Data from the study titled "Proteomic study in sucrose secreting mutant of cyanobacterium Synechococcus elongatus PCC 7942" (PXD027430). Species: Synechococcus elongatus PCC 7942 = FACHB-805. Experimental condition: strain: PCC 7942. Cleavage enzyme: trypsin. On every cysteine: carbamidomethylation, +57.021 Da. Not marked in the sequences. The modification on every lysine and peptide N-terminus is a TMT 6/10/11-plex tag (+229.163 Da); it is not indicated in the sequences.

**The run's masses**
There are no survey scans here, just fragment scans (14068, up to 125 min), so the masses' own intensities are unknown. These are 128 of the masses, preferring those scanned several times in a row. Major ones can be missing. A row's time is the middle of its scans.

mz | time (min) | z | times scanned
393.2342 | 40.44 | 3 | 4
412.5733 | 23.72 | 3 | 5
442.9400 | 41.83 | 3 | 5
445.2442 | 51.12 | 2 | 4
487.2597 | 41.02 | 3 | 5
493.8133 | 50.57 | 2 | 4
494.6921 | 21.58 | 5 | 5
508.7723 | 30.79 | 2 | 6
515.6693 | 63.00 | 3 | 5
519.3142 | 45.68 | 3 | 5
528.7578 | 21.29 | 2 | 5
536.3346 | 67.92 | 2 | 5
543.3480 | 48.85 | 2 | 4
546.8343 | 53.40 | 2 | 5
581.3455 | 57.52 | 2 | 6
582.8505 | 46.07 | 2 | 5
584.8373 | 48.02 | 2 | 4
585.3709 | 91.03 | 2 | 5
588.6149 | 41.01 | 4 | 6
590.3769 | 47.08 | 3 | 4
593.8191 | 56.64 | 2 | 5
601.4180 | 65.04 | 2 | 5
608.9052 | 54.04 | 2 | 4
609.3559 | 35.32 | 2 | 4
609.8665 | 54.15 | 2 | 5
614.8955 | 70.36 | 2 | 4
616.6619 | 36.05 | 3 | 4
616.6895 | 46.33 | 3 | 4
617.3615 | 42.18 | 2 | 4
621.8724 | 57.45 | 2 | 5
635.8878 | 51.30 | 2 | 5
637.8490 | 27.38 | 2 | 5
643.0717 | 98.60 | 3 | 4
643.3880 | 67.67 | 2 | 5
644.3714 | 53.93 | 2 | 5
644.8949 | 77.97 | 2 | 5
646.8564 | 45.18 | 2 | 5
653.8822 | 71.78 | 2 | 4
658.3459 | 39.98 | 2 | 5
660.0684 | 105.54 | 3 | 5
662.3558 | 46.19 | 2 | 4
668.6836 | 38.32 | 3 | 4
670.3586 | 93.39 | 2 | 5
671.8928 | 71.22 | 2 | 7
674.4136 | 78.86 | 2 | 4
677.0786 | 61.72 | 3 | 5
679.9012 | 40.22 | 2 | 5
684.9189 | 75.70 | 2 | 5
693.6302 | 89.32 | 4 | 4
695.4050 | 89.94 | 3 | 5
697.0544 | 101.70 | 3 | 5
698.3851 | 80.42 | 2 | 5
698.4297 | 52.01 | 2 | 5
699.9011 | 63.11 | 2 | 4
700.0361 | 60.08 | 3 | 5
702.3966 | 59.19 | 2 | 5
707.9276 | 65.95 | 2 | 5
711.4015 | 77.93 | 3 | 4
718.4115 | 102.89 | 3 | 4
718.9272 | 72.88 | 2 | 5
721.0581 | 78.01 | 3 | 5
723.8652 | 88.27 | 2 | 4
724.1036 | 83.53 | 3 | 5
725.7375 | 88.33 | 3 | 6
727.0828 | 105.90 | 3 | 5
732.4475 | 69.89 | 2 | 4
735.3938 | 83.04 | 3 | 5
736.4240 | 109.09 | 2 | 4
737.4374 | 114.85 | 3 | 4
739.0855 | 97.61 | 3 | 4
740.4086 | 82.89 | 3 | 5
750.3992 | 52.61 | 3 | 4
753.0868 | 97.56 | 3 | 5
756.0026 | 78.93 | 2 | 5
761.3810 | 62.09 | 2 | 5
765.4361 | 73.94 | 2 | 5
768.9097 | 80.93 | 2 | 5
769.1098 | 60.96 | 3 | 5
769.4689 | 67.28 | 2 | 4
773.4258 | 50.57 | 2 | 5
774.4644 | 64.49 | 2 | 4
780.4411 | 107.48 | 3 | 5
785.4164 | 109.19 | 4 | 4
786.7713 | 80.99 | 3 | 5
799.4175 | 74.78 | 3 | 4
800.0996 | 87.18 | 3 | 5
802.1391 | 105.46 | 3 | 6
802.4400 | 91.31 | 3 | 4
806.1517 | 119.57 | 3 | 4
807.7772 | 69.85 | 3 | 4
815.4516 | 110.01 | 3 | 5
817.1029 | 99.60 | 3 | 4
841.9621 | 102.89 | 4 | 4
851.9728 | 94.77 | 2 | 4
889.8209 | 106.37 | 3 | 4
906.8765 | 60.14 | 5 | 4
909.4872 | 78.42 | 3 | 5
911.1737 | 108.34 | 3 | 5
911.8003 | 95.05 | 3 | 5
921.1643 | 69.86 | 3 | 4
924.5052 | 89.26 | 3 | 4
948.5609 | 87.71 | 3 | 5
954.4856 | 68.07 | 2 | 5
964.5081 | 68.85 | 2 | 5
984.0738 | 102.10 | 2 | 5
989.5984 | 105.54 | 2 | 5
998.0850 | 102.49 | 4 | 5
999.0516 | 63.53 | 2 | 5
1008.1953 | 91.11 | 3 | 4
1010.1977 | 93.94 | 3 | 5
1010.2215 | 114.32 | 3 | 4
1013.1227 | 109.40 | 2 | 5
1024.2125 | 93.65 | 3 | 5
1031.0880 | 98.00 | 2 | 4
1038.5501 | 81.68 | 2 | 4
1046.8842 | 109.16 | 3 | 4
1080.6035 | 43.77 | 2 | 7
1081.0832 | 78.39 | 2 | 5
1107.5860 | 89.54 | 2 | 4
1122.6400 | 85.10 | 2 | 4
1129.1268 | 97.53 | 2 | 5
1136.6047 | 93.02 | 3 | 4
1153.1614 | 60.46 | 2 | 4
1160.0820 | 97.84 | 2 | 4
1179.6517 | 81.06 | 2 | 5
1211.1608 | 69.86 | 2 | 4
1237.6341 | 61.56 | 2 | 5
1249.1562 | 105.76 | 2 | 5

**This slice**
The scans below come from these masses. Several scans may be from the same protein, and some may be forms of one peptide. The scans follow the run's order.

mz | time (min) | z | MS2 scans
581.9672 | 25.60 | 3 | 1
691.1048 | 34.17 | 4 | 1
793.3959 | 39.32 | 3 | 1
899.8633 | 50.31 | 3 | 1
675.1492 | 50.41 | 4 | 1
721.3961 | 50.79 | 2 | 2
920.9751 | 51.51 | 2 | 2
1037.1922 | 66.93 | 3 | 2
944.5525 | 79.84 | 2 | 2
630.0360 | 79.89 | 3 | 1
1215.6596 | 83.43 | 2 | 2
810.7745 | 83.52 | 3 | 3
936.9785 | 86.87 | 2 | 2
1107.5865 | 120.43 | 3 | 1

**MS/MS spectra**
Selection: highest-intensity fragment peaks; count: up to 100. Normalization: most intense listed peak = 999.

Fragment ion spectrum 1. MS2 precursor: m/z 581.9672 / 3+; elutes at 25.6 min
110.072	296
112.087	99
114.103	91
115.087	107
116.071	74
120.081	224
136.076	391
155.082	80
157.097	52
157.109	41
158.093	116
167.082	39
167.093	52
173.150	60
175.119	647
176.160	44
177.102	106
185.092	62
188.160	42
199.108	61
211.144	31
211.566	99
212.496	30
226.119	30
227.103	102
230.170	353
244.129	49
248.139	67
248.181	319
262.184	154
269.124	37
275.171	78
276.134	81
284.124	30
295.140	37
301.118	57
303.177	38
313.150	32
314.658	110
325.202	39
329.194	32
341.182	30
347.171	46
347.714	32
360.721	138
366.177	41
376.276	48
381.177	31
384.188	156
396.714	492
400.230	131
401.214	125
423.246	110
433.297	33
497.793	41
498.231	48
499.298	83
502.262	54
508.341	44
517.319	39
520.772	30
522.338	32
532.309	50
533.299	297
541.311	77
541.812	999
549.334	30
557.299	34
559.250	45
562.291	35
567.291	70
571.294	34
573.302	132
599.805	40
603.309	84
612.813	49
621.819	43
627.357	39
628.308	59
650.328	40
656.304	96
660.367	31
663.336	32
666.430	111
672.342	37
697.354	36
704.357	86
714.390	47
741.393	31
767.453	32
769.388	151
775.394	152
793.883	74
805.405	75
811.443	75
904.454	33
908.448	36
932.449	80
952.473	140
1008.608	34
Fragment ions: 175.119 (y1 +R), 401.214 (y3 +PE), 502.262 (y4 +T), 603.309 (y5 +T), 704.357 (y6 +T), 805.405 (y7 +T), 952.473 (y8 +F), 549.334 (b2 +YR), 275.171 (b2^2+), 396.714 (b4^2+ +QD), 520.772 (b6^2+ +FT), 571.294 (b7^2+ +T), 621.819 (b8^2+ +T), 672.342 (b9^2+ +T), 157.109 (y1-18), 158.093 (y1-17), 384.188 (y3-17), 532.309 (b2-17), 660.367 (b3-17), 775.394 (b4-17), 562.291 (b7-18^2+), 612.813 (b8-18^2+), 663.336 (b9-18^2+), 112.087 (Imm-R-17), 120.081 (Imm-F), 136.076 (Imm-Y), 230.170 (cleaved tag)
Shortlist: {"YRQDFTTTTPER": "99%"}
Source protein: DNA-directed RNA polymerase subunit beta (rpoB, Q31N17)

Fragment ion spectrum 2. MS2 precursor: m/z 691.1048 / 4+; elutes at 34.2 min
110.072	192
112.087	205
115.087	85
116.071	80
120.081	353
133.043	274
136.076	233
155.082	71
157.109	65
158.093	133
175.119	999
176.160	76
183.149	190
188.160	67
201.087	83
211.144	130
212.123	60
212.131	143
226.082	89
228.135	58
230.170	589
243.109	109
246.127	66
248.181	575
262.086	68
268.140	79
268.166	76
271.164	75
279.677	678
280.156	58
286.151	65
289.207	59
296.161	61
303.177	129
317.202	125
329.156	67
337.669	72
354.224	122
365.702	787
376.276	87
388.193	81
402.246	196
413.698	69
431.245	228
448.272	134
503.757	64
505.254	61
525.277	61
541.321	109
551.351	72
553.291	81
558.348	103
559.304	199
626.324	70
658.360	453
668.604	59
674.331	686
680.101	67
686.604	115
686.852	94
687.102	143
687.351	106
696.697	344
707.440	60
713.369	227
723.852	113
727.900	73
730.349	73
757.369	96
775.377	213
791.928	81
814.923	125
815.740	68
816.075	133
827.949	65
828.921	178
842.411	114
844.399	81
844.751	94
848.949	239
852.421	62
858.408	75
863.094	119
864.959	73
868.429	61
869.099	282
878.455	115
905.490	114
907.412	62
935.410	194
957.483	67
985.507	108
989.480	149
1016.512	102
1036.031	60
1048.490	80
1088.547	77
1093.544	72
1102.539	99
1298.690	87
Fragment ions: 175.119 (y1 +R), 303.177 (y2 +Q), 402.246 (y3 +V), 558.348 (y4 +R), 279.677 (y4^2+), 365.702 (y6^2+ +GD), 503.757 (y8^2+ +FE), 553.291 (y9^2+ +V), 658.360 (y11^2+ +PI), 696.697 (y17^3+), 815.740 (y20^3+ +NQD), 317.202 (b1 +S), 431.245 (b2 +N), 559.304 (b3 +Q), 674.331 (b4 +D), 775.377 (b5 +T), 935.410 (b6 +C), 1048.490 (b7 +L), 723.852 (b10^2+ +NQR), 828.921 (b12^2+ +PI), 878.455 (b13^2+ +V), 1016.512 (b15^2+ +FE), 1102.539 (b17^2+ +GD), 863.094 (b20^3+ +RVQ), 157.109 (y1-18), 158.093 (y1-17), 286.151 (y2-17), 541.321 (y4-17), 271.164 (y4-17^2+), 713.369 (y6-17), 842.411 (y7-17), 989.480 (y8-17), 1088.547 (y9-17), 1298.690 (y11-17), 727.900 (y12-17^2+), 791.928 (y13-17^2+), 848.949 (y14-17^2+), 905.490 (y15-17^2+), 985.507 (y16-17^2+), 757.369 (b5-18), 289.207 (a1), 907.412 (a6), 686.604 (precursor-18^4+), 686.852 (precursor-17^4+), 183.149 (internal-PI-28), 211.144 (internal-PI), 228.135 (internal-LN), 243.109 (internal-NQ), 262.086 (internal-TC), 329.156 (internal-GDR), 112.087 (Imm-R-17), 120.081 (Imm-F), 133.043 (Imm-C(cam)), 230.170 (cleaved tag), 687.102 (precursor-17^4+ iso1), 687.351 (precursor-17^4+ iso2), 816.075 (y20^3+ iso1)
Shortlist: {"SNQDTCLNQRPIVFEGDRVQR": "99%"}
Source protein: DNA-directed RNA polymerase subunit beta (rpoB, Q31N17)

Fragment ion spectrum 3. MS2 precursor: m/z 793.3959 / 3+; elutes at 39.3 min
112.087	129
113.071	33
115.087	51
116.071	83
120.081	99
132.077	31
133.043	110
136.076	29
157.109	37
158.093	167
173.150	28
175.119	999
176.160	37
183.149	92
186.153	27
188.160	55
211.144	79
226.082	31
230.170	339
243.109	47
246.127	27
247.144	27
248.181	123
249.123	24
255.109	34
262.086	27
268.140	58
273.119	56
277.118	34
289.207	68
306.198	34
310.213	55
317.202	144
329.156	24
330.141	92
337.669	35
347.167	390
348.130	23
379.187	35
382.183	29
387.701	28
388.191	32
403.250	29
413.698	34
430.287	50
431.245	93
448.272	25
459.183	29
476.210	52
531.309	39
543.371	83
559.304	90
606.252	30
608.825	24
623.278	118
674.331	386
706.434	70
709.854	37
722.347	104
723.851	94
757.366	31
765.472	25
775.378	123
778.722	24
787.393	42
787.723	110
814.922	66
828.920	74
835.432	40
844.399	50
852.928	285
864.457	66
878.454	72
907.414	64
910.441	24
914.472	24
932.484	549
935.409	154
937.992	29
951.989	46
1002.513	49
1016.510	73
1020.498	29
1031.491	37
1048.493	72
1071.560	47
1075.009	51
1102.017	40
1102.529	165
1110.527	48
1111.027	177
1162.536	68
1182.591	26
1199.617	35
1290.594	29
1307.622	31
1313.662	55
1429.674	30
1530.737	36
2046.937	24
Against scan 2, this peptide measures about 383.22 Da lighter. The peaks in common include that scan's b6, b7, b10^2+, b12^2+, b13^2+, b15^2+, b17^2+ and y1.
Fragment ions: 175.119 (y1 +R), 347.167 (y3 +GD), 476.210 (y4 +E), 623.278 (y5 +F), 722.347 (y6 +V), 835.432 (y7 +I), 932.484 (y8 +P), 608.825 (y10^2+ +QR), 852.928 (y14^2+), 910.441 (y15^2+ +D), 1031.491 (y17^2+ +NQ), 317.202 (b1 +S), 431.245 (b2 +N), 559.304 (b3 +Q), 674.331 (b4 +D), 775.378 (b5 +T), 935.409 (b6 +C), 1048.493 (b7 +L), 1162.536 (b8 +N), 1290.594 (b9 +Q), 723.851 (b10^2+ +R), 828.920 (b12^2+ +PI), 878.454 (b13^2+ +V), 951.989 (b14^2+ +F), 1016.510 (b15^2+ +E), 1102.529 (b17^2+ +GD), 157.109 (y1-18), 158.093 (y1-17), 273.119 (y2-17), 329.156 (y3-18), 330.141 (y3-17), 459.183 (y4-17), 606.252 (y5-17), 914.472 (y8-18), 1071.560 (y9-17), 1199.617 (y10-17), 1313.662 (y11-17), 757.366 (b5-18), 1429.674 (b10-17), 289.207 (a1), 403.250 (a2), 531.309 (a3), 907.414 (a6), 1020.498 (a7), 787.393 (precursor-18^3+), 787.723 (precursor-17^3+), 183.149 (internal-PI-28), 211.144 (internal-PI), 243.109 (internal-NQ), 247.144 (internal-VF), 249.123 (internal-FE-28), 262.086 (internal-TC), 277.118 (internal-FE), 310.213 (internal-PIV), 112.087 (Imm-R-17), 120.081 (Imm-F), 133.043 (Imm-C(cam)), 230.170 (cleaved tag)
Shortlist: {"SNQDTCLNQRPIVFEGDR": "99%"}
Source protein: DNA-directed RNA polymerase subunit beta (rpoB, Q31N17)

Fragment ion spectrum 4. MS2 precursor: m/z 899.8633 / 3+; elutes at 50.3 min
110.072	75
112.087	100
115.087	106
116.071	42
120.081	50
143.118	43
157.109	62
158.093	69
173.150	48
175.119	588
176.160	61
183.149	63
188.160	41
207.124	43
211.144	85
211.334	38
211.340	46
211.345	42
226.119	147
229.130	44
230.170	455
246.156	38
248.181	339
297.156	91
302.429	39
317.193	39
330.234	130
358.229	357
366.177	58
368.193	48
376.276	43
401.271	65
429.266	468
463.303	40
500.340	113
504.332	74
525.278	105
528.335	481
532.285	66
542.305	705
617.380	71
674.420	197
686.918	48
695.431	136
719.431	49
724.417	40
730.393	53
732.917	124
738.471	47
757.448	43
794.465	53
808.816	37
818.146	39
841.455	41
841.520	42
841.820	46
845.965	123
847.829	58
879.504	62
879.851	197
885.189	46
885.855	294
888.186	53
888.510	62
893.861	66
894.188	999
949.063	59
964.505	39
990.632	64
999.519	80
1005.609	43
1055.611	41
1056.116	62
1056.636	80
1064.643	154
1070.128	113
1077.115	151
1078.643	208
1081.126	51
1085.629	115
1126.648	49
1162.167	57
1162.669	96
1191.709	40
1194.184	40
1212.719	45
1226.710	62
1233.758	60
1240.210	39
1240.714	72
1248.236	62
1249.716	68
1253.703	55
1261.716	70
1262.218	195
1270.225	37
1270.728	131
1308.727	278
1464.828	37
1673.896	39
Fragment ions: 175.119 (y1 +R), 246.156 (y2 +A), 317.193 (y3 +A), 542.305 (y5 +PQ), 841.455 (y8 +GLE), 999.519 (y10 +GT), 1308.727 (y13 +PLV), 1464.828 (y14 +R), 732.917 (y14^2+), 845.965 (y16^2+ +PE), 1085.629 (y20^2+), 358.229 (b1 +Q), 429.266 (b2 +A), 528.335 (b3 +V), 738.471 (b5 +PL), 504.332 (b7^2+ +LR), 1233.758 (b9 +PE), 617.380 (b9^2+), 695.431 (b10^2+ +R), 1078.643 (b18^2+), 1226.710 (b21^2+ +PQA), 157.109 (y1-18), 158.093 (y1-17), 229.130 (y2-17), 525.278 (y5-17), 1673.896 (y16-17), 1077.115 (y20-17^2+), 1126.648 (y21-17^2+), 1162.167 (y22-17^2+), 990.632 (b7-17), 686.918 (b10-17^2+), 841.520 (b13-17^2+), 949.063 (b16-17^2+), 1005.609 (b17-17^2+), 1070.128 (b18-17^2+), 330.234 (a1), 401.271 (a2), 500.340 (a3), 893.861 (precursor-18^3+), 894.188 (precursor-17^3+), 183.149 (internal-PL-28), 211.144 (internal-PL), 226.119 (internal-PQ), 297.156 (internal-PQA), 368.193 (internal-PQAA), 112.087 (Imm-R-17), 230.170 (cleaved tag), 1162.669 (y22-17^2+ iso1)
Shortlist: {"QAVPLLRPERPLVGTGLEPQAAR": "99%"}
Source protein: DNA-directed RNA polymerase subunit beta (rpoB, Q31N17)

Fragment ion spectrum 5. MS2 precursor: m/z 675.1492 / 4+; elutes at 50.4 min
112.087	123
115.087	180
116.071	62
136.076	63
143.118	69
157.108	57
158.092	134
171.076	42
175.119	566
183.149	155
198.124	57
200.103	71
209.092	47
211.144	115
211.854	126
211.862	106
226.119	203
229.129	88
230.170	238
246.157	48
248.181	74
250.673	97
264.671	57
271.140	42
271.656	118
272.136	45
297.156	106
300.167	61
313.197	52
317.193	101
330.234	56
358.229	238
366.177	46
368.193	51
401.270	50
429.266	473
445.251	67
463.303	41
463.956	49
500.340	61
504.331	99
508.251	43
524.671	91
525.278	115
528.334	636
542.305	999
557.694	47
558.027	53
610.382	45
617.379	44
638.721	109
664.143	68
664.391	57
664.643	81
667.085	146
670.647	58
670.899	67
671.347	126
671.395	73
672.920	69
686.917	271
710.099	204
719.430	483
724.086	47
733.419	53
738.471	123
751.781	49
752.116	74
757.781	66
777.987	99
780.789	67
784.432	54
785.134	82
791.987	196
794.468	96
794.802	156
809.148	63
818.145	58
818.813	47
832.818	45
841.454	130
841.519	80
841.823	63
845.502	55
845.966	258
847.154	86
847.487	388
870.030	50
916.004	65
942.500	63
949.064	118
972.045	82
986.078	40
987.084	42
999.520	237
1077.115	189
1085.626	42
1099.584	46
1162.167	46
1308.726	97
Same neutral mass as scan 4, in a different charge state and at about the same time. Shared peaks include that scan's y2, y3, y5, y8, y10, y13, y16^2+ and y20^2+.
Fragment ions: 175.119 (y1 +R), 246.157 (y2 +A), 317.193 (y3 +A), 445.251 (y4 +Q), 542.305 (y5 +P), 271.656 (y5^2+), 671.347 (y6 +E), 784.432 (y7 +L), 841.454 (y8 +G), 942.500 (y9 +T), 999.520 (y10 +G), 1308.726 (y13 +PLV), 845.966 (y16^2+ +PER), 1085.626 (y20^2+), 724.086 (y20^3+), 780.789 (y22^3+ +AV), 358.229 (b1 +Q), 429.266 (b2 +A), 528.334 (b3 +V), 738.471 (b5 +PL), 504.331 (b7^2+ +LR), 617.379 (b9^2+ +PE), 463.956 (b10^3+ +R), 638.721 (b16^3+), 719.430 (b18^3+ +LE), 751.781 (b19^3+ +P), 794.468 (b20^3+ +Q), 818.145 (b21^3+ +A), 841.823 (b22^3+ +A), 157.108 (y1-18), 158.092 (y1-17), 229.129 (y2-17), 300.167 (y3-17), 525.278 (y5-17), 972.045 (y18-17^2+), 1077.115 (y20-17^2+), 1162.167 (y22-17^2+), 686.917 (b10-17^2+), 791.987 (b12-17^2+), 841.519 (b13-17^2+), 870.030 (b14-17^2+), 949.064 (b16-17^2+), 330.234 (a1), 401.270 (a2), 500.340 (a3), 670.647 (precursor-18^4+), 670.899 (precursor-17^4+), 183.149 (internal-PL-28), 198.124 (internal-PQ-28), 200.103 (internal-QA), 211.144 (internal-PL), 226.119 (internal-PQ), 271.140 (internal-QAA), 297.156 (internal-PQA), 368.193 (internal-PQAA), 112.087 (Imm-R-17), 230.170 (cleaved tag), 752.116 (b19^3+ iso1), 794.802 (b20^3+ iso1)
Shortlist: {"QAVPLLRPERPLVGTGLEPQAAR": "99%"}
Source protein: DNA-directed RNA polymerase subunit beta (rpoB, Q31N17)

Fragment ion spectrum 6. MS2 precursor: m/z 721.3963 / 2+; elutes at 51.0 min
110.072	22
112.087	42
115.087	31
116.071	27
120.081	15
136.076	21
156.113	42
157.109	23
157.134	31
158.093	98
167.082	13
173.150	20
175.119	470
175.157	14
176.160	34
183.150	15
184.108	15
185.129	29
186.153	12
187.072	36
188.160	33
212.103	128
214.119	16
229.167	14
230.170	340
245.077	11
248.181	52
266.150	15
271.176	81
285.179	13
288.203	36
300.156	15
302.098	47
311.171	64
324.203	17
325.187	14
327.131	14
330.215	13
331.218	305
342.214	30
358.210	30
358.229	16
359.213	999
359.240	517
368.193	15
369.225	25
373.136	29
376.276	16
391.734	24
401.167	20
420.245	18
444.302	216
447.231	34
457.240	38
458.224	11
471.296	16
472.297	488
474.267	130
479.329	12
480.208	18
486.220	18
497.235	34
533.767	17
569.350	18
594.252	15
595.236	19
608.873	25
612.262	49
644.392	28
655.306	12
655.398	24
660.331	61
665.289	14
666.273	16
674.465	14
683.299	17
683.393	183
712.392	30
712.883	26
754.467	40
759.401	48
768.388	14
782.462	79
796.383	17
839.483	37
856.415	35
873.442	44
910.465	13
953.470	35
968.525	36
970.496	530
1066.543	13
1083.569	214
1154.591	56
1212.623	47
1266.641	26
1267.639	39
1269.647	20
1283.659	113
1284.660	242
Fragment ions: 175.119 (y1 +R), 288.203 (y2 +L), 359.240 (y3 +A), 474.267 (y4 +D), 660.331 (y6 +GE), 759.401 (y7 +V), 873.442 (y8 +N), 970.496 (y9 +P), 359.213 (b1 +E), 472.297 (b2 +I), 569.350 (b3 +P), 683.393 (b4 +N), 782.462 (b5 +V), 839.483 (b6 +G), 968.525 (b7 +E), 1154.591 (b9 +DA), 157.109 (y1-18), 158.093 (y1-17), 271.176 (y2-17), 342.214 (y3-17), 457.240 (y4-17), 856.415 (y8-17), 953.470 (y9-17), 331.218 (a1), 444.302 (a2), 655.398 (a4), 754.467 (a5), 712.392 (precursor-18^2+), 712.883 (precursor-17^2+), 157.134 (internal-AL-28), 184.108 (internal-PN-28), 185.129 (internal-AL), 187.072 (internal-GE), 212.103 (internal-PN), 214.119 (internal-NV), 245.077 (internal-ED), 300.156 (internal-DAL), 302.098 (internal-GED), 311.171 (internal-PNV), 325.187 (internal-IPN), 368.193 (internal-PNVG), 373.136 (internal-GEDA), 401.167 (internal-VGED), 497.235 (internal-PNVGE), 612.262 (internal-PNVGED), 112.087 (Imm-R-17), 230.170 (cleaved tag)
Shortlist: {"EIPNVGEDALR": "99%"}
Source protein: DNA-directed RNA polymerase subunit beta (rpoB, Q31N17)

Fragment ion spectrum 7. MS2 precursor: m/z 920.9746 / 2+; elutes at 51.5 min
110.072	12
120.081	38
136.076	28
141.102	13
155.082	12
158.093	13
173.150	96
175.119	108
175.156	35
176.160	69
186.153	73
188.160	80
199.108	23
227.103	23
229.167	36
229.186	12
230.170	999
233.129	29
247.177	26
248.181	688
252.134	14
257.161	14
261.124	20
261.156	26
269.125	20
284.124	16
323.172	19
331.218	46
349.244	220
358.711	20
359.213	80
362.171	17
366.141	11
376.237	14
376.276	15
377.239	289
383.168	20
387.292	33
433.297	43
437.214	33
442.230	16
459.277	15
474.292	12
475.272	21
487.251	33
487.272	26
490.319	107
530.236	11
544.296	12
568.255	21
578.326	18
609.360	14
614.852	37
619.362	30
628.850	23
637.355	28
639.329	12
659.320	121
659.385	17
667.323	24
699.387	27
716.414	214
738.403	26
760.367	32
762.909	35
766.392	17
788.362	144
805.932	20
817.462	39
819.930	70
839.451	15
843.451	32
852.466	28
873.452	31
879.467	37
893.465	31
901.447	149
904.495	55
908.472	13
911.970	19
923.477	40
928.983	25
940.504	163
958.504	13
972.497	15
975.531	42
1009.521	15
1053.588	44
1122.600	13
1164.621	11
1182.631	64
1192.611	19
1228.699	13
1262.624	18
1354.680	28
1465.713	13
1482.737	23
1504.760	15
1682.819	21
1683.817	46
Fragment ions: 175.119 (y1 +R), 843.451 (y8), 940.504 (y9 +P), 1053.588 (y10 +L), 1182.631 (y11 +E), 1354.680 (y13 +GD), 1482.737 (y14 +Q), 359.213 (b1 +E), 487.272 (b2 +Q), 544.296 (b3 +G), 659.320 (b4 +D), 788.362 (b5 +E), 901.447 (b6 +L), 158.093 (y1-17), 257.161 (y2-17), 923.477 (y9-17), 1164.621 (y11-18), 1465.713 (y14-17), 331.218 (a1), 459.277 (a2), 760.367 (a5), 873.452 (a6), 911.970 (precursor-18^2+), 252.134 (internal-PPG), 323.172 (internal-PPGA), 437.214 (internal-PPGAN), 568.255 (internal-PPGANM), 230.170 (cleaved tag)
Shortlist: {"EQGDELPPGANMVVR": "99%"}
Source protein: DNA-directed RNA polymerase subunit beta (rpoB, Q31N17)

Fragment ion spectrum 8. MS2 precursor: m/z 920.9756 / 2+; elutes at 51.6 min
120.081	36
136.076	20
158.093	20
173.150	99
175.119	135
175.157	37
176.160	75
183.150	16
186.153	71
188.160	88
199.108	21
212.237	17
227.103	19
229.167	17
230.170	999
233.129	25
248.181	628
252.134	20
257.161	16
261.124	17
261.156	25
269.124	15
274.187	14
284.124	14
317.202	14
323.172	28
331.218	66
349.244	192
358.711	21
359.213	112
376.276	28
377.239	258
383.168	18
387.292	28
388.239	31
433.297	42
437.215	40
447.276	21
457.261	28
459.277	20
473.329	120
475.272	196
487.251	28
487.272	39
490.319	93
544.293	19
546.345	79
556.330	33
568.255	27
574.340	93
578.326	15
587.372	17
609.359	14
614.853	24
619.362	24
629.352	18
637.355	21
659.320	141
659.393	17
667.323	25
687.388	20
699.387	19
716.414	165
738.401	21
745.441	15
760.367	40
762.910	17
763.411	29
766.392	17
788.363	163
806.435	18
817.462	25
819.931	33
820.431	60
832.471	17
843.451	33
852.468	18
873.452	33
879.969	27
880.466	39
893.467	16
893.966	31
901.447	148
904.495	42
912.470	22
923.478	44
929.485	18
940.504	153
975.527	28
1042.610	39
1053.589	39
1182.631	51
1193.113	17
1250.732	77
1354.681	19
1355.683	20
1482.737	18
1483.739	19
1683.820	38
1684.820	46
Same precursor as scan 7 and at about the same time. Shared peaks include that scan's b6, y1, y8, y9, y10, y11, y13 and y14.
Fragment ions: 175.119 (y1 +R), 274.187 (y2 +V), 843.451 (y8), 940.504 (y9 +P), 1053.589 (y10 +L), 1182.631 (y11 +E), 1354.681 (y13 +GD), 1482.737 (y14 +Q), 359.213 (b1 +E), 487.272 (b2 +Q), 544.293 (b3 +G), 659.320 (b4 +D), 788.363 (b5 +E), 901.447 (b6 +L), 158.093 (y1-17), 257.161 (y2-17), 923.478 (y9-17), 331.218 (a1), 459.277 (a2), 760.367 (a5), 873.452 (a6), 912.470 (precursor-17^2+), 252.134 (internal-PPG), 323.172 (internal-PPGA), 437.215 (internal-PPGAN), 568.255 (internal-PPGANM), 230.170 (cleaved tag), 1355.683 (y13 iso1), 1483.739 (y14 iso1)
Shortlist: {"EQGDELPPGANMVVR": "99%"}
Source protein: DNA-directed RNA polymerase subunit beta (rpoB, Q31N17)

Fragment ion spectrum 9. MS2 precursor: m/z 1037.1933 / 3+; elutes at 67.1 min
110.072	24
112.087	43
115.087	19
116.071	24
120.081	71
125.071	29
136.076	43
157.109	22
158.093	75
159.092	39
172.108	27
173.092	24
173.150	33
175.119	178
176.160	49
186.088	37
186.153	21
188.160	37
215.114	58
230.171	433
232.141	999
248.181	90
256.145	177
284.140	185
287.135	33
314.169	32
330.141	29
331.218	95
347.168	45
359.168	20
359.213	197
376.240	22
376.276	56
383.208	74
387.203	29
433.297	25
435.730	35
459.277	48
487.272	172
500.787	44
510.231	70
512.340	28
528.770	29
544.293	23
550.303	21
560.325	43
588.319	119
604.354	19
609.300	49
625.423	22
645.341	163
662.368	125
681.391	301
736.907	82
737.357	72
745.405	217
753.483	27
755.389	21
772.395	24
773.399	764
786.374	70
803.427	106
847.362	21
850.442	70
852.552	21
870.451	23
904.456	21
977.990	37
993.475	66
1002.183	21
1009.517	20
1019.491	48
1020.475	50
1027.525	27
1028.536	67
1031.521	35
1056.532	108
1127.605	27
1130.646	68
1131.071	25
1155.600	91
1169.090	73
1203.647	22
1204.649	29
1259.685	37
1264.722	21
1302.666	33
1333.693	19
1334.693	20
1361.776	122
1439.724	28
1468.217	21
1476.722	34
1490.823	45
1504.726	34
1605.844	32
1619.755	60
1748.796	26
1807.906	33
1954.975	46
Fragment ions: 175.119 (y1 +R), 232.141 (y2 +G), 347.168 (y3 +D), 510.231 (y4 +Y), 609.300 (y5 +V), 737.357 (y6 +Q), 850.442 (y7 +I), 604.354 (y8^2+ +K), 1264.722 (y9 +G), 1361.776 (y10 +P), 681.391 (y10^2+), 1490.823 (y11 +E), 1605.844 (y12 +D), 803.427 (y12^2+), 1807.906 (y14 +SD), 904.456 (y14^2+), 1954.975 (y15 +F), 977.990 (y15^2+), 1027.525 (y16^2+ +V), 1169.090 (y18^2+ +PW), 359.213 (b1 +E), 487.272 (b2 +Q), 588.319 (b3 +T), 645.341 (b4 +G), 773.399 (b5 +Q), 870.451 (b6 +P), 1056.532 (b7 +W), 1155.600 (b8 +V), 1302.666 (b9 +F), 1504.726 (b11 +SD), 1619.755 (b12 +D), 1748.796 (b13 +E), 1439.724 (b21^2+), 157.109 (y1-18), 158.093 (y1-17), 215.114 (y2-17), 330.141 (y3-17), 736.907 (y11-18^2+), 755.389 (b5-18), 331.218 (a1), 459.277 (a2), 560.325 (a3), 745.405 (a5), 1028.536 (a7), 1127.605 (a8), 1031.521 (precursor-17^3+), 186.088 (internal-GQ), 256.145 (internal-PW-28), 284.140 (internal-PW), 287.135 (internal-QTG), 383.208 (internal-PWV), 512.340 (internal-PGK), 625.423 (internal-PGKI), 753.483 (internal-PGKIQ), 852.552 (internal-PGKIQV), 112.087 (Imm-R-17), 120.081 (Imm-F), 136.076 (Imm-Y), 159.092 (Imm-W), 230.171 (cleaved tag)
Shortlist: {"EQTGQPWVFSDDEPGKIQVYDGR": "99%"}
Source protein: DNA-directed RNA polymerase subunit beta (rpoB, Q31N17)

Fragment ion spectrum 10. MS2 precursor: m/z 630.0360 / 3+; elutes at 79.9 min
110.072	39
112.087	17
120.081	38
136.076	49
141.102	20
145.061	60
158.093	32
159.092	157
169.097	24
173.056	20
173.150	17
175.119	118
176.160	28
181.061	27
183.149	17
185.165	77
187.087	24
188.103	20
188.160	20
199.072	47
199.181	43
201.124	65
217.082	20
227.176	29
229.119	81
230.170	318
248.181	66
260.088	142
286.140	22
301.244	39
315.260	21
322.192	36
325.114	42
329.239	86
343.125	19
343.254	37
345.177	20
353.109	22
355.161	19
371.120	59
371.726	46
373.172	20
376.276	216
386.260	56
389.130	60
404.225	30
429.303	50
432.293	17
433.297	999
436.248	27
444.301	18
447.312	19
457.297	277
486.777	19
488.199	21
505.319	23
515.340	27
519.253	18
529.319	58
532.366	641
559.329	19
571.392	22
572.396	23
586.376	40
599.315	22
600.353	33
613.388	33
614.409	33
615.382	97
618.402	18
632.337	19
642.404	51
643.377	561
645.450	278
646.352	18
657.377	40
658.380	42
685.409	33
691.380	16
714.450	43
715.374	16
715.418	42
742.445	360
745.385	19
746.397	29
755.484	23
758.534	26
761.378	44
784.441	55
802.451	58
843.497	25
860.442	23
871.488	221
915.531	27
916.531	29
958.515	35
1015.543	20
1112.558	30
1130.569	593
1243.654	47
Fragment ions: 376.276 (y1 +K), 433.297 (y2 +G), 532.366 (y3 +V), 645.450 (y4 +L), 758.534 (y5 +I), 329.239 (b1 +V), 386.260 (b2 +G), 457.297 (b3 +A), 643.377 (b4 +W), 742.445 (b5 +V), 871.488 (b6 +E), 958.515 (b7 +S), 1015.543 (b8 +G), 1130.569 (b9 +D), 1243.654 (b10 +I), 515.340 (y3-17), 1112.558 (b9-18), 301.244 (a1), 429.303 (a3), 615.382 (a4), 714.450 (a5), 843.497 (a6), 145.061 (internal-SG), 173.056 (internal-GD), 199.072 (internal-ES-18), 199.181 (internal-IL-28), 201.124 (internal-VE-28), 217.082 (internal-ES), 227.176 (internal-IL), 229.119 (internal-VE), 260.088 (internal-SGD), 286.140 (internal-GDI), 373.172 (internal-VESG), 389.130 (internal-ESGD), 159.092 (Imm-W), 230.170 (cleaved tag)
Shortlist: {"VGAWVESGDILVGK": "99%"}
Source protein: DNA-directed RNA polymerase subunit beta (rpoB, Q31N17)

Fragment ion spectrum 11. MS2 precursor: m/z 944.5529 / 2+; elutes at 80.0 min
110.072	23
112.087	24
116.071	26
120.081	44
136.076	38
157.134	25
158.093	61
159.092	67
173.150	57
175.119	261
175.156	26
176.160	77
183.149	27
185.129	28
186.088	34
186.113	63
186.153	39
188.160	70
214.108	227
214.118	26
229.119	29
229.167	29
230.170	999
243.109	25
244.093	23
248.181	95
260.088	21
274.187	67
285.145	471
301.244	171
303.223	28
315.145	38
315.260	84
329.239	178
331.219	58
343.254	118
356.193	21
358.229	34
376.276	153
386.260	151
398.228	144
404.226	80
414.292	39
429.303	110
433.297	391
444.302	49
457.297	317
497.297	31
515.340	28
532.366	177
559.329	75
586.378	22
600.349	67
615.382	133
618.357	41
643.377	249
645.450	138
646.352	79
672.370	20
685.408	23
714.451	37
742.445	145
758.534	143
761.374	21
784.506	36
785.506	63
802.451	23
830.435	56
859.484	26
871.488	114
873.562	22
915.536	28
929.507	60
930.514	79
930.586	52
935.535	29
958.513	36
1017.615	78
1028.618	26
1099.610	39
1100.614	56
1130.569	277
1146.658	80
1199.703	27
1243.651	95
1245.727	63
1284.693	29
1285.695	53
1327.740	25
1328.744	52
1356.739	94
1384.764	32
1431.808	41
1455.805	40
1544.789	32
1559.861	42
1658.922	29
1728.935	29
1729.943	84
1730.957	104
Same neutral mass as scan 10, in a different charge state and at about the same time. Shared peaks include scan 10's b7, b9, b10, y1, y2, y3, y4 and y5.
Fragment ions: 376.276 (y1 +K), 433.297 (y2 +G), 532.366 (y3 +V), 645.450 (y4 +L), 758.534 (y5 +I), 873.562 (y6 +D), 930.586 (y7 +G), 1017.615 (y8 +S), 1146.658 (y9 +E), 1245.727 (y10 +V), 1431.808 (y11 +W), 1559.861 (y13 +GA), 329.239 (b1 +V), 386.260 (b2 +G), 457.297 (b3 +A), 643.377 (b4 +W), 742.445 (b5 +V), 871.488 (b6 +E), 958.513 (b7 +S), 1130.569 (b9 +GD), 1243.651 (b10 +I), 1356.739 (b11 +L), 1455.805 (b12 +V), 515.340 (y3-17), 301.244 (a1), 429.303 (a3), 615.382 (a4), 714.451 (a5), 1328.744 (a11), 229.119 (internal-VE), 260.088 (internal-SGD), 315.145 (internal-GAW), 159.092 (Imm-W), 230.170 (cleaved tag)
Shortlist: {"VGAWVESGDILVGK": "99%"}
Source protein: DNA-directed RNA polymerase subunit beta (rpoB, Q31N17)

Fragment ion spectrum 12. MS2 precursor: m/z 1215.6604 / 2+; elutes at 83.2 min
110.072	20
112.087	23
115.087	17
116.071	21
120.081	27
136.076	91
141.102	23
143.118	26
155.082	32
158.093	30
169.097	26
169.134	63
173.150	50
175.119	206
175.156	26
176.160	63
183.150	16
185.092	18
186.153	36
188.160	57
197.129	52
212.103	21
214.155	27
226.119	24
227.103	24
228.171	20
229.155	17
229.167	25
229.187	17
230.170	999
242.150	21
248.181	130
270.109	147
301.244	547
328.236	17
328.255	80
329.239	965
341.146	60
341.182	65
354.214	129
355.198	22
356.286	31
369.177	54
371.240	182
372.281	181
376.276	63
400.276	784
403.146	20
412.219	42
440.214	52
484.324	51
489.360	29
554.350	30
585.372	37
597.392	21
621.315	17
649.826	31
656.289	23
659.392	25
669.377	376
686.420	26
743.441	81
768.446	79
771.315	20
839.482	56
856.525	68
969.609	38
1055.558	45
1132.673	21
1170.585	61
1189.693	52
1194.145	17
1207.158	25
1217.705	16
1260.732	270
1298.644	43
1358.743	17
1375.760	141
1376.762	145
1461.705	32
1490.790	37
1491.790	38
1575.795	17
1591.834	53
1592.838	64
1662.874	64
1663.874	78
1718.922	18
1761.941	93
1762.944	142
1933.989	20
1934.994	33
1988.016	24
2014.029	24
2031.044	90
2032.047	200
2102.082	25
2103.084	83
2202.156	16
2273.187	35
Fragment ions: 175.119 (y1 +R), 371.240 (y3 +PV), 484.324 (y4 +I), 585.372 (y5 +T), 686.420 (y6 +T), 743.441 (y7 +G), 856.525 (y8 +L), 969.609 (y9 +I), 1132.673 (y10 +Y), 1189.693 (y11 +G), 1260.732 (y12 +A), 1375.760 (y13 +D), 1490.790 (y14 +D), 1591.834 (y15 +T), 1662.874 (y16 +A), 1761.941 (y17 +V), 1933.989 (y19 +GD), 2031.044 (y20 +P), 2102.082 (y21 +A), 329.239 (b1 +V), 400.276 (b2 +A), 554.350 (b4 +PG), 669.377 (b5 +D), 768.446 (b6 +V), 839.482 (b7 +A), 1055.558 (b9 +TD), 1170.585 (b10 +D), 1298.644 (b12 +AG), 1461.705 (b13 +Y), 158.093 (y1-17), 354.214 (y3-17), 1358.743 (y13-17), 2014.029 (y20-17), 301.244 (a1), 372.281 (a2), 141.102 (internal-AP-28), 155.082 (internal-PG), 169.097 (internal-AP), 169.134 (internal-PV-28), 197.129 (internal-PV), 226.119 (internal-APG), 270.109 (internal-PGD), 341.146 (internal-APGD), 369.177 (internal-PGDV), 403.146 (internal-ATDD), 440.214 (internal-PGDVA), 112.087 (Imm-R-17), 136.076 (Imm-Y), 230.170 (cleaved tag), 1376.762 (y13 iso1), 1491.790 (y14 iso1), 1592.838 (y15 iso1), 1663.874 (y16 iso1), 1762.944 (y17 iso1), 1934.994 (y19 iso1), 2032.047 (y20 iso1)
Shortlist: {"VAPGDVATDDAGYILGTTIPVR": "99%"}
Source protein: DNA-directed RNA polymerase subunit beta (rpoB, Q31N17)

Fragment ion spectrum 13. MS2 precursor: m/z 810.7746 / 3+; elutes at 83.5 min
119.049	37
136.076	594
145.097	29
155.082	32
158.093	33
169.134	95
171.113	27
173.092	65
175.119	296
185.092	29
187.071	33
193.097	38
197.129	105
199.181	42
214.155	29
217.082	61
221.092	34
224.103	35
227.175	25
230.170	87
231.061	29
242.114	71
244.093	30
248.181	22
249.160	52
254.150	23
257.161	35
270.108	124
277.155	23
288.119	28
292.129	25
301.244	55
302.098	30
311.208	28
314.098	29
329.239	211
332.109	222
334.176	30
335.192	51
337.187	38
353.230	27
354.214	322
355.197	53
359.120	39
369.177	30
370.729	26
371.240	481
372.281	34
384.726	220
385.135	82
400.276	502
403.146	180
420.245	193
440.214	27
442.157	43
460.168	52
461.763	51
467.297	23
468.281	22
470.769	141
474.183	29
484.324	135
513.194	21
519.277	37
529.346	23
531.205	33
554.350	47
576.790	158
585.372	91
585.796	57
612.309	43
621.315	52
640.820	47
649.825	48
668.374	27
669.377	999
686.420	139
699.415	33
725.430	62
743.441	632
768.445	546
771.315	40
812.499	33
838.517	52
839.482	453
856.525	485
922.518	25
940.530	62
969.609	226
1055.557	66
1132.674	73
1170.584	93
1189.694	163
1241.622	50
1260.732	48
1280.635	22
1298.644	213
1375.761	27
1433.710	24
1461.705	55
The same neutral mass as scan 12, in a different charge state and at about the same time. Shared peaks include scan 12's y6, y7, y8, y9, y10, y11, y12 and y13.
Fragment ions: 175.119 (y1 +R), 371.240 (y3 +PV), 484.324 (y4 +I), 585.372 (y5 +T), 686.420 (y6 +T), 743.441 (y7 +G), 856.525 (y8 +L), 969.609 (y9 +I), 1132.674 (y10 +Y), 1189.694 (y11 +G), 1260.732 (y12 +A), 1375.761 (y13 +D), 329.239 (b1 +V), 400.276 (b2 +A), 554.350 (b4 +PG), 669.377 (b5 +D), 768.445 (b6 +V), 839.482 (b7 +A), 940.530 (b8 +T), 1055.557 (b9 +D), 1170.584 (b10 +D), 1241.622 (b11 +A), 1298.644 (b12 +G), 1461.705 (b13 +Y), 158.093 (y1-17), 257.161 (y2-17), 353.230 (y3-18), 354.214 (y3-17), 467.297 (y4-17), 725.430 (y7-18), 838.517 (y8-18), 922.518 (b8-18), 1280.635 (b12-18), 301.244 (a1), 372.281 (a2), 1433.710 (a13), 145.097 (internal-AT-28), 155.082 (internal-PG), 169.134 (internal-PV-28), 171.113 (internal-VA), 173.092 (internal-AT), 187.071 (internal-DA), 193.097 (internal-GY-28), 197.129 (internal-PV), 199.181 (internal-IL-28), 217.082 (internal-TD), 221.092 (internal-GY), 227.175 (internal-IL), 231.061 (internal-DD), 244.093 (internal-DAG), 249.160 (internal-YI-28), 270.108 (internal-PGD), 277.155 (internal-YI), 288.119 (internal-ATD), 292.129 (internal-AGY), 302.098 (internal-DDA), 314.098 (internal-TDD-18), 332.109 (internal-TDD), 334.176 (internal-GYI), 359.120 (internal-DDAG), 369.177 (internal-PGDV), 403.146 (internal-ATDD), 440.214 (internal-PGDVA), 136.076 (Imm-Y), 230.170 (cleaved tag)
Shortlist: {"VAPGDVATDDAGYILGTTIPVR": "99%"}
Source protein: DNA-directed RNA polymerase subunit beta (rpoB, Q31N17)

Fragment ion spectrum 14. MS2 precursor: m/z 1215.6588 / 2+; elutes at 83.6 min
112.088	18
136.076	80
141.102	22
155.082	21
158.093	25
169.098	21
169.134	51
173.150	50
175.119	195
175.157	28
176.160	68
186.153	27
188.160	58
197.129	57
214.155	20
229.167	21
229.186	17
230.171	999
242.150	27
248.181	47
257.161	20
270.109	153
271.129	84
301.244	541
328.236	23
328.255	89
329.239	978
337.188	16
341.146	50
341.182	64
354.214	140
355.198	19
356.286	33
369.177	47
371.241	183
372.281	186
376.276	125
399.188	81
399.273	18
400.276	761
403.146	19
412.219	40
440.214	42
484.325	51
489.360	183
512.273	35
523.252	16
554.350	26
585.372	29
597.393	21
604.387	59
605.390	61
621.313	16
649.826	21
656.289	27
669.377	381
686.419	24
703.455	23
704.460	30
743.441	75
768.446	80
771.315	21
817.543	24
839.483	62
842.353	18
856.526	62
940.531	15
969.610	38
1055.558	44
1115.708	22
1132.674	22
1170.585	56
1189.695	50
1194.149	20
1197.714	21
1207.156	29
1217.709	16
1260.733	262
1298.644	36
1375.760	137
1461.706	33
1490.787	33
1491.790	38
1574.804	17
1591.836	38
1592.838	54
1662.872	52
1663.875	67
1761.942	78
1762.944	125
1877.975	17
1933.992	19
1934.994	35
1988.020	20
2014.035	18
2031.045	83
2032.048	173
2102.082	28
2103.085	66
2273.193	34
Same neutral mass as scan 13, at another charge and at about the same time. Shared peaks include scan 13's y6, y7, y8, y9, y10, y11, y12 and y13.
Fragment ions: 175.119 (y1 +R), 371.241 (y3 +PV), 484.325 (y4 +I), 585.372 (y5 +T), 686.419 (y6 +T), 743.441 (y7 +G), 856.526 (y8 +L), 969.610 (y9 +I), 1132.674 (y10 +Y), 1189.695 (y11 +G), 1260.733 (y12 +A), 1375.760 (y13 +D), 1490.787 (y14 +D), 1591.836 (y15 +T), 1662.872 (y16 +A), 1761.942 (y17 +V), 1933.992 (y19 +GD), 2031.045 (y20 +P), 2102.082 (y21 +A), 329.239 (b1 +V), 400.276 (b2 +A), 554.350 (b4 +PG), 669.377 (b5 +D), 768.446 (b6 +V), 839.483 (b7 +A), 940.531 (b8 +T), 1055.558 (b9 +D), 1170.585 (b10 +D), 1298.644 (b12 +AG), 1461.706 (b13 +Y), 1574.804 (b14 +I), 158.093 (y1-17), 257.161 (y2-17), 354.214 (y3-17), 301.244 (a1), 372.281 (a2), 1207.156 (precursor-17^2+), 141.102 (internal-AP-28), 155.082 (internal-PG), 169.098 (internal-AP), 169.134 (internal-PV-28), 197.129 (internal-PV), 270.109 (internal-PGD), 341.146 (internal-APGD), 369.177 (internal-PGDV), 403.146 (internal-ATDD), 440.214 (internal-PGDVA), 112.088 (Imm-R-17), 136.076 (Imm-Y), 230.171 (cleaved tag), 1491.790 (y14 iso1), 1592.838 (y15 iso1), 1663.875 (y16 iso1), 1762.944 (y17 iso1), 1934.994 (y19 iso1), 2032.048 (y20 iso1), 2103.085 (y21 iso1)
Shortlist: {"VAPGDVATDDAGYILGTTIPVR": "99%"}
Source protein: DNA-directed RNA polymerase subunit beta (rpoB, Q31N17)

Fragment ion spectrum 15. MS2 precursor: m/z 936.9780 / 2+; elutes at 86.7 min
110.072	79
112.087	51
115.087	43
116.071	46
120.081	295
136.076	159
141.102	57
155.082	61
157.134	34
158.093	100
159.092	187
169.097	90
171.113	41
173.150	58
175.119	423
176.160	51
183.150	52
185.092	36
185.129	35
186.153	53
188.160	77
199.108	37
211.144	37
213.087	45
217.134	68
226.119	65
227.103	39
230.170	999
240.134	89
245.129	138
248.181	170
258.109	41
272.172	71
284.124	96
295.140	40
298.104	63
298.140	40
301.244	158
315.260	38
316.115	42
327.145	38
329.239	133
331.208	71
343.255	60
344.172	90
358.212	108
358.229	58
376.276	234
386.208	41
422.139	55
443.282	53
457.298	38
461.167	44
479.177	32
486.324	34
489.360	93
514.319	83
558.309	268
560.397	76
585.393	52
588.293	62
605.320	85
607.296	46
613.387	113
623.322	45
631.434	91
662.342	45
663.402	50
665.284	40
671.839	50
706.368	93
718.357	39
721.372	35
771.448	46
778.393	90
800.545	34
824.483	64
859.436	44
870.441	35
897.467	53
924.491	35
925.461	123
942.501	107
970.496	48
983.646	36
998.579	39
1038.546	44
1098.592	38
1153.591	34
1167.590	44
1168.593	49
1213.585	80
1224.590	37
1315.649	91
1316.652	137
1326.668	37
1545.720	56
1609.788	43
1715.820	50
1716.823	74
Fragment ions: 175.119 (y1 +R), 605.320 (y4 +PFW), 706.368 (y5 +T), 1315.649 (y10), 329.239 (b1 +V), 443.282 (b2 +N), 558.309 (b3 +D), 721.372 (b4 +Y), 778.393 (b5 +G), 925.461 (b6 +F), 1038.546 (b7 +I), 1167.590 (b8 +E), 158.093 (y1-17), 344.172 (y2-17), 588.293 (y4-17), 301.244 (a1), 897.467 (a6), 112.087 (Imm-R-17), 120.081 (Imm-F), 136.076 (Imm-Y), 159.092 (Imm-W), 230.170 (cleaved tag), 1168.593 (b8 iso1), 1316.652 (y10 iso1)
Shortlist: {"VNDYGFIETPFWR": "99%"}
Source protein: DNA-directed RNA polymerase subunit beta (rpoB, Q31N17)

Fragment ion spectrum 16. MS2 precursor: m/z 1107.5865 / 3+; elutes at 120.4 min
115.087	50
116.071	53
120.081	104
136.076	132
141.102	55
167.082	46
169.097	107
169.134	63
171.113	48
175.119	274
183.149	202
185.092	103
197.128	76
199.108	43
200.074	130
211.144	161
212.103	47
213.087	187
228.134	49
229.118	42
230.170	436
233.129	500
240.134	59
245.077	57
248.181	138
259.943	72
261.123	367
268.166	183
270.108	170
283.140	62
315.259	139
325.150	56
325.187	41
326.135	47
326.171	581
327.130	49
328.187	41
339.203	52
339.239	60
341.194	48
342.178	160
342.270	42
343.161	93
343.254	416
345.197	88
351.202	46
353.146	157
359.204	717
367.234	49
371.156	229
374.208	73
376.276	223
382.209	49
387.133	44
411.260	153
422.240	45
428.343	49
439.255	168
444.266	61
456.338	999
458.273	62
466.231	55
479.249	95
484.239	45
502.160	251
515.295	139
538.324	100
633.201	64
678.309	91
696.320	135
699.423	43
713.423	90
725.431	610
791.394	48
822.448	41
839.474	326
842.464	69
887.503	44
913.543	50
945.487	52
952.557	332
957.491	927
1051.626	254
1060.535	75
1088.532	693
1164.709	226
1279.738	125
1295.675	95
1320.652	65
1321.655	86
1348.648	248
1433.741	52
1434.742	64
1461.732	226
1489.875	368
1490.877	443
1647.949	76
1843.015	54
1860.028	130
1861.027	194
Fragment ions: 175.119 (y1 +R), 359.204 (y3 +PS), 458.273 (y4 +V), 515.295 (y5 +G), 725.431 (y7 +PL), 839.474 (y8 +N), 952.557 (y9 +L), 1051.626 (y10 +V), 1164.709 (y11 +I), 1279.738 (y12 +D), 1489.875 (y14 +PL), 1647.949 (y16 +GT), 1860.028 (y18 +PD), 343.254 (b1 +I), 456.338 (b2 +L), 713.423 (b4 +PC), 842.464 (b5 +E), 957.491 (b6 +D), 1088.532 (b7 +M), 1348.648 (b9 +PY), 1461.732 (b10 +L), 341.194 (y3-18), 342.178 (y3-17), 822.448 (y8-17), 1295.675 (y24-18^2+), 315.259 (a1), 428.343 (a2), 1060.535 (a7), 1320.652 (a9), 1433.741 (a10), 167.082 (internal-PS-18), 169.134 (internal-VP-28), 171.113 (internal-LG), 183.149 (internal-LP-28), 185.092 (internal-PS), 197.128 (internal-VP), 199.108 (internal-TP), 211.144 (internal-LP), 212.103 (internal-NP), 213.087 (internal-PD), 228.134 (internal-LN), 229.118 (internal-LD), 233.129 (internal-PY-28), 245.077 (internal-ED), 261.123 (internal-PY), 268.166 (internal-PLG), 270.108 (internal-PDG), 325.187 (internal-LNP), 326.171 (internal-LPD), 328.187 (internal-DIV), 367.234 (internal-PLGV), 371.156 (internal-PDGT), 374.208 (internal-PYL), 382.209 (internal-NPLG), 387.133 (internal-PCE), 439.255 (internal-PLDI), 502.160 (internal-PCED), 538.324 (internal-PLDIV), 633.201 (internal-PCEDM), 136.076 (Imm-Y), 230.170 (cleaved tag), 1321.655 (a9 iso1), 1434.742 (a10 iso1), 1490.877 (y14 iso1), 1861.027 (y18 iso1)
Shortlist: {"ILPCEDMPYLPDGTPLDIVLNPLGVPSR": "99%"}
Source protein: DNA-directed RNA polymerase subunit beta (rpoB, Q31N17)

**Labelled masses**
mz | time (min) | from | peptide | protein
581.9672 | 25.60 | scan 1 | YRQDFTTTTPER | rpoB
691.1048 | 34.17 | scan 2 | SNQDTCLNQRPIVFEGDRVQR | rpoB
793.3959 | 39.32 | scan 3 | SNQDTCLNQRPIVFEGDR | rpoB
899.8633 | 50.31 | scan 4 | QAVPLLRPERPLVGTGLEPQAAR | rpoB
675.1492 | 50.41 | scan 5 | QAVPLLRPERPLVGTGLEPQAAR | rpoB
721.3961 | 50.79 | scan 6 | EIPNVGEDALR | rpoB
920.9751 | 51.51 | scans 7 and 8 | EQGDELPPGANMVVR | rpoB
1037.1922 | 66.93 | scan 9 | EQTGQPWVFSDDEPGKIQVYDGR | rpoB
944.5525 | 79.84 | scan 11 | VGAWVESGDILVGK | rpoB
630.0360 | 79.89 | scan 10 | VGAWVESGDILVGK | rpoB
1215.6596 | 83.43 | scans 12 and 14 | VAPGDVATDDAGYILGTTIPVR | rpoB
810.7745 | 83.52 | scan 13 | VAPGDVATDDAGYILGTTIPVR | rpoB
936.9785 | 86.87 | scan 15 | VNDYGFIETPFWR | rpoB
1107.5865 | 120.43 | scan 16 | ILPCEDMPYLPDGTPLDIVLNPLGVPSR | rpoB

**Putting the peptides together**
- Scans 1, 2, 3, 4, 5, 6, 7, 8, 9, 10, 11, 12, 13, 14, 15 and 16: 11 peptides of DNA-directed RNA polymerase subunit beta (rpoB, Q31N17). These scans cover residues 442-454, 479-512, 551-573, 615-635, 709-719, 729-742, 793-807, 835-862 and 911-933 of its 1100 residues.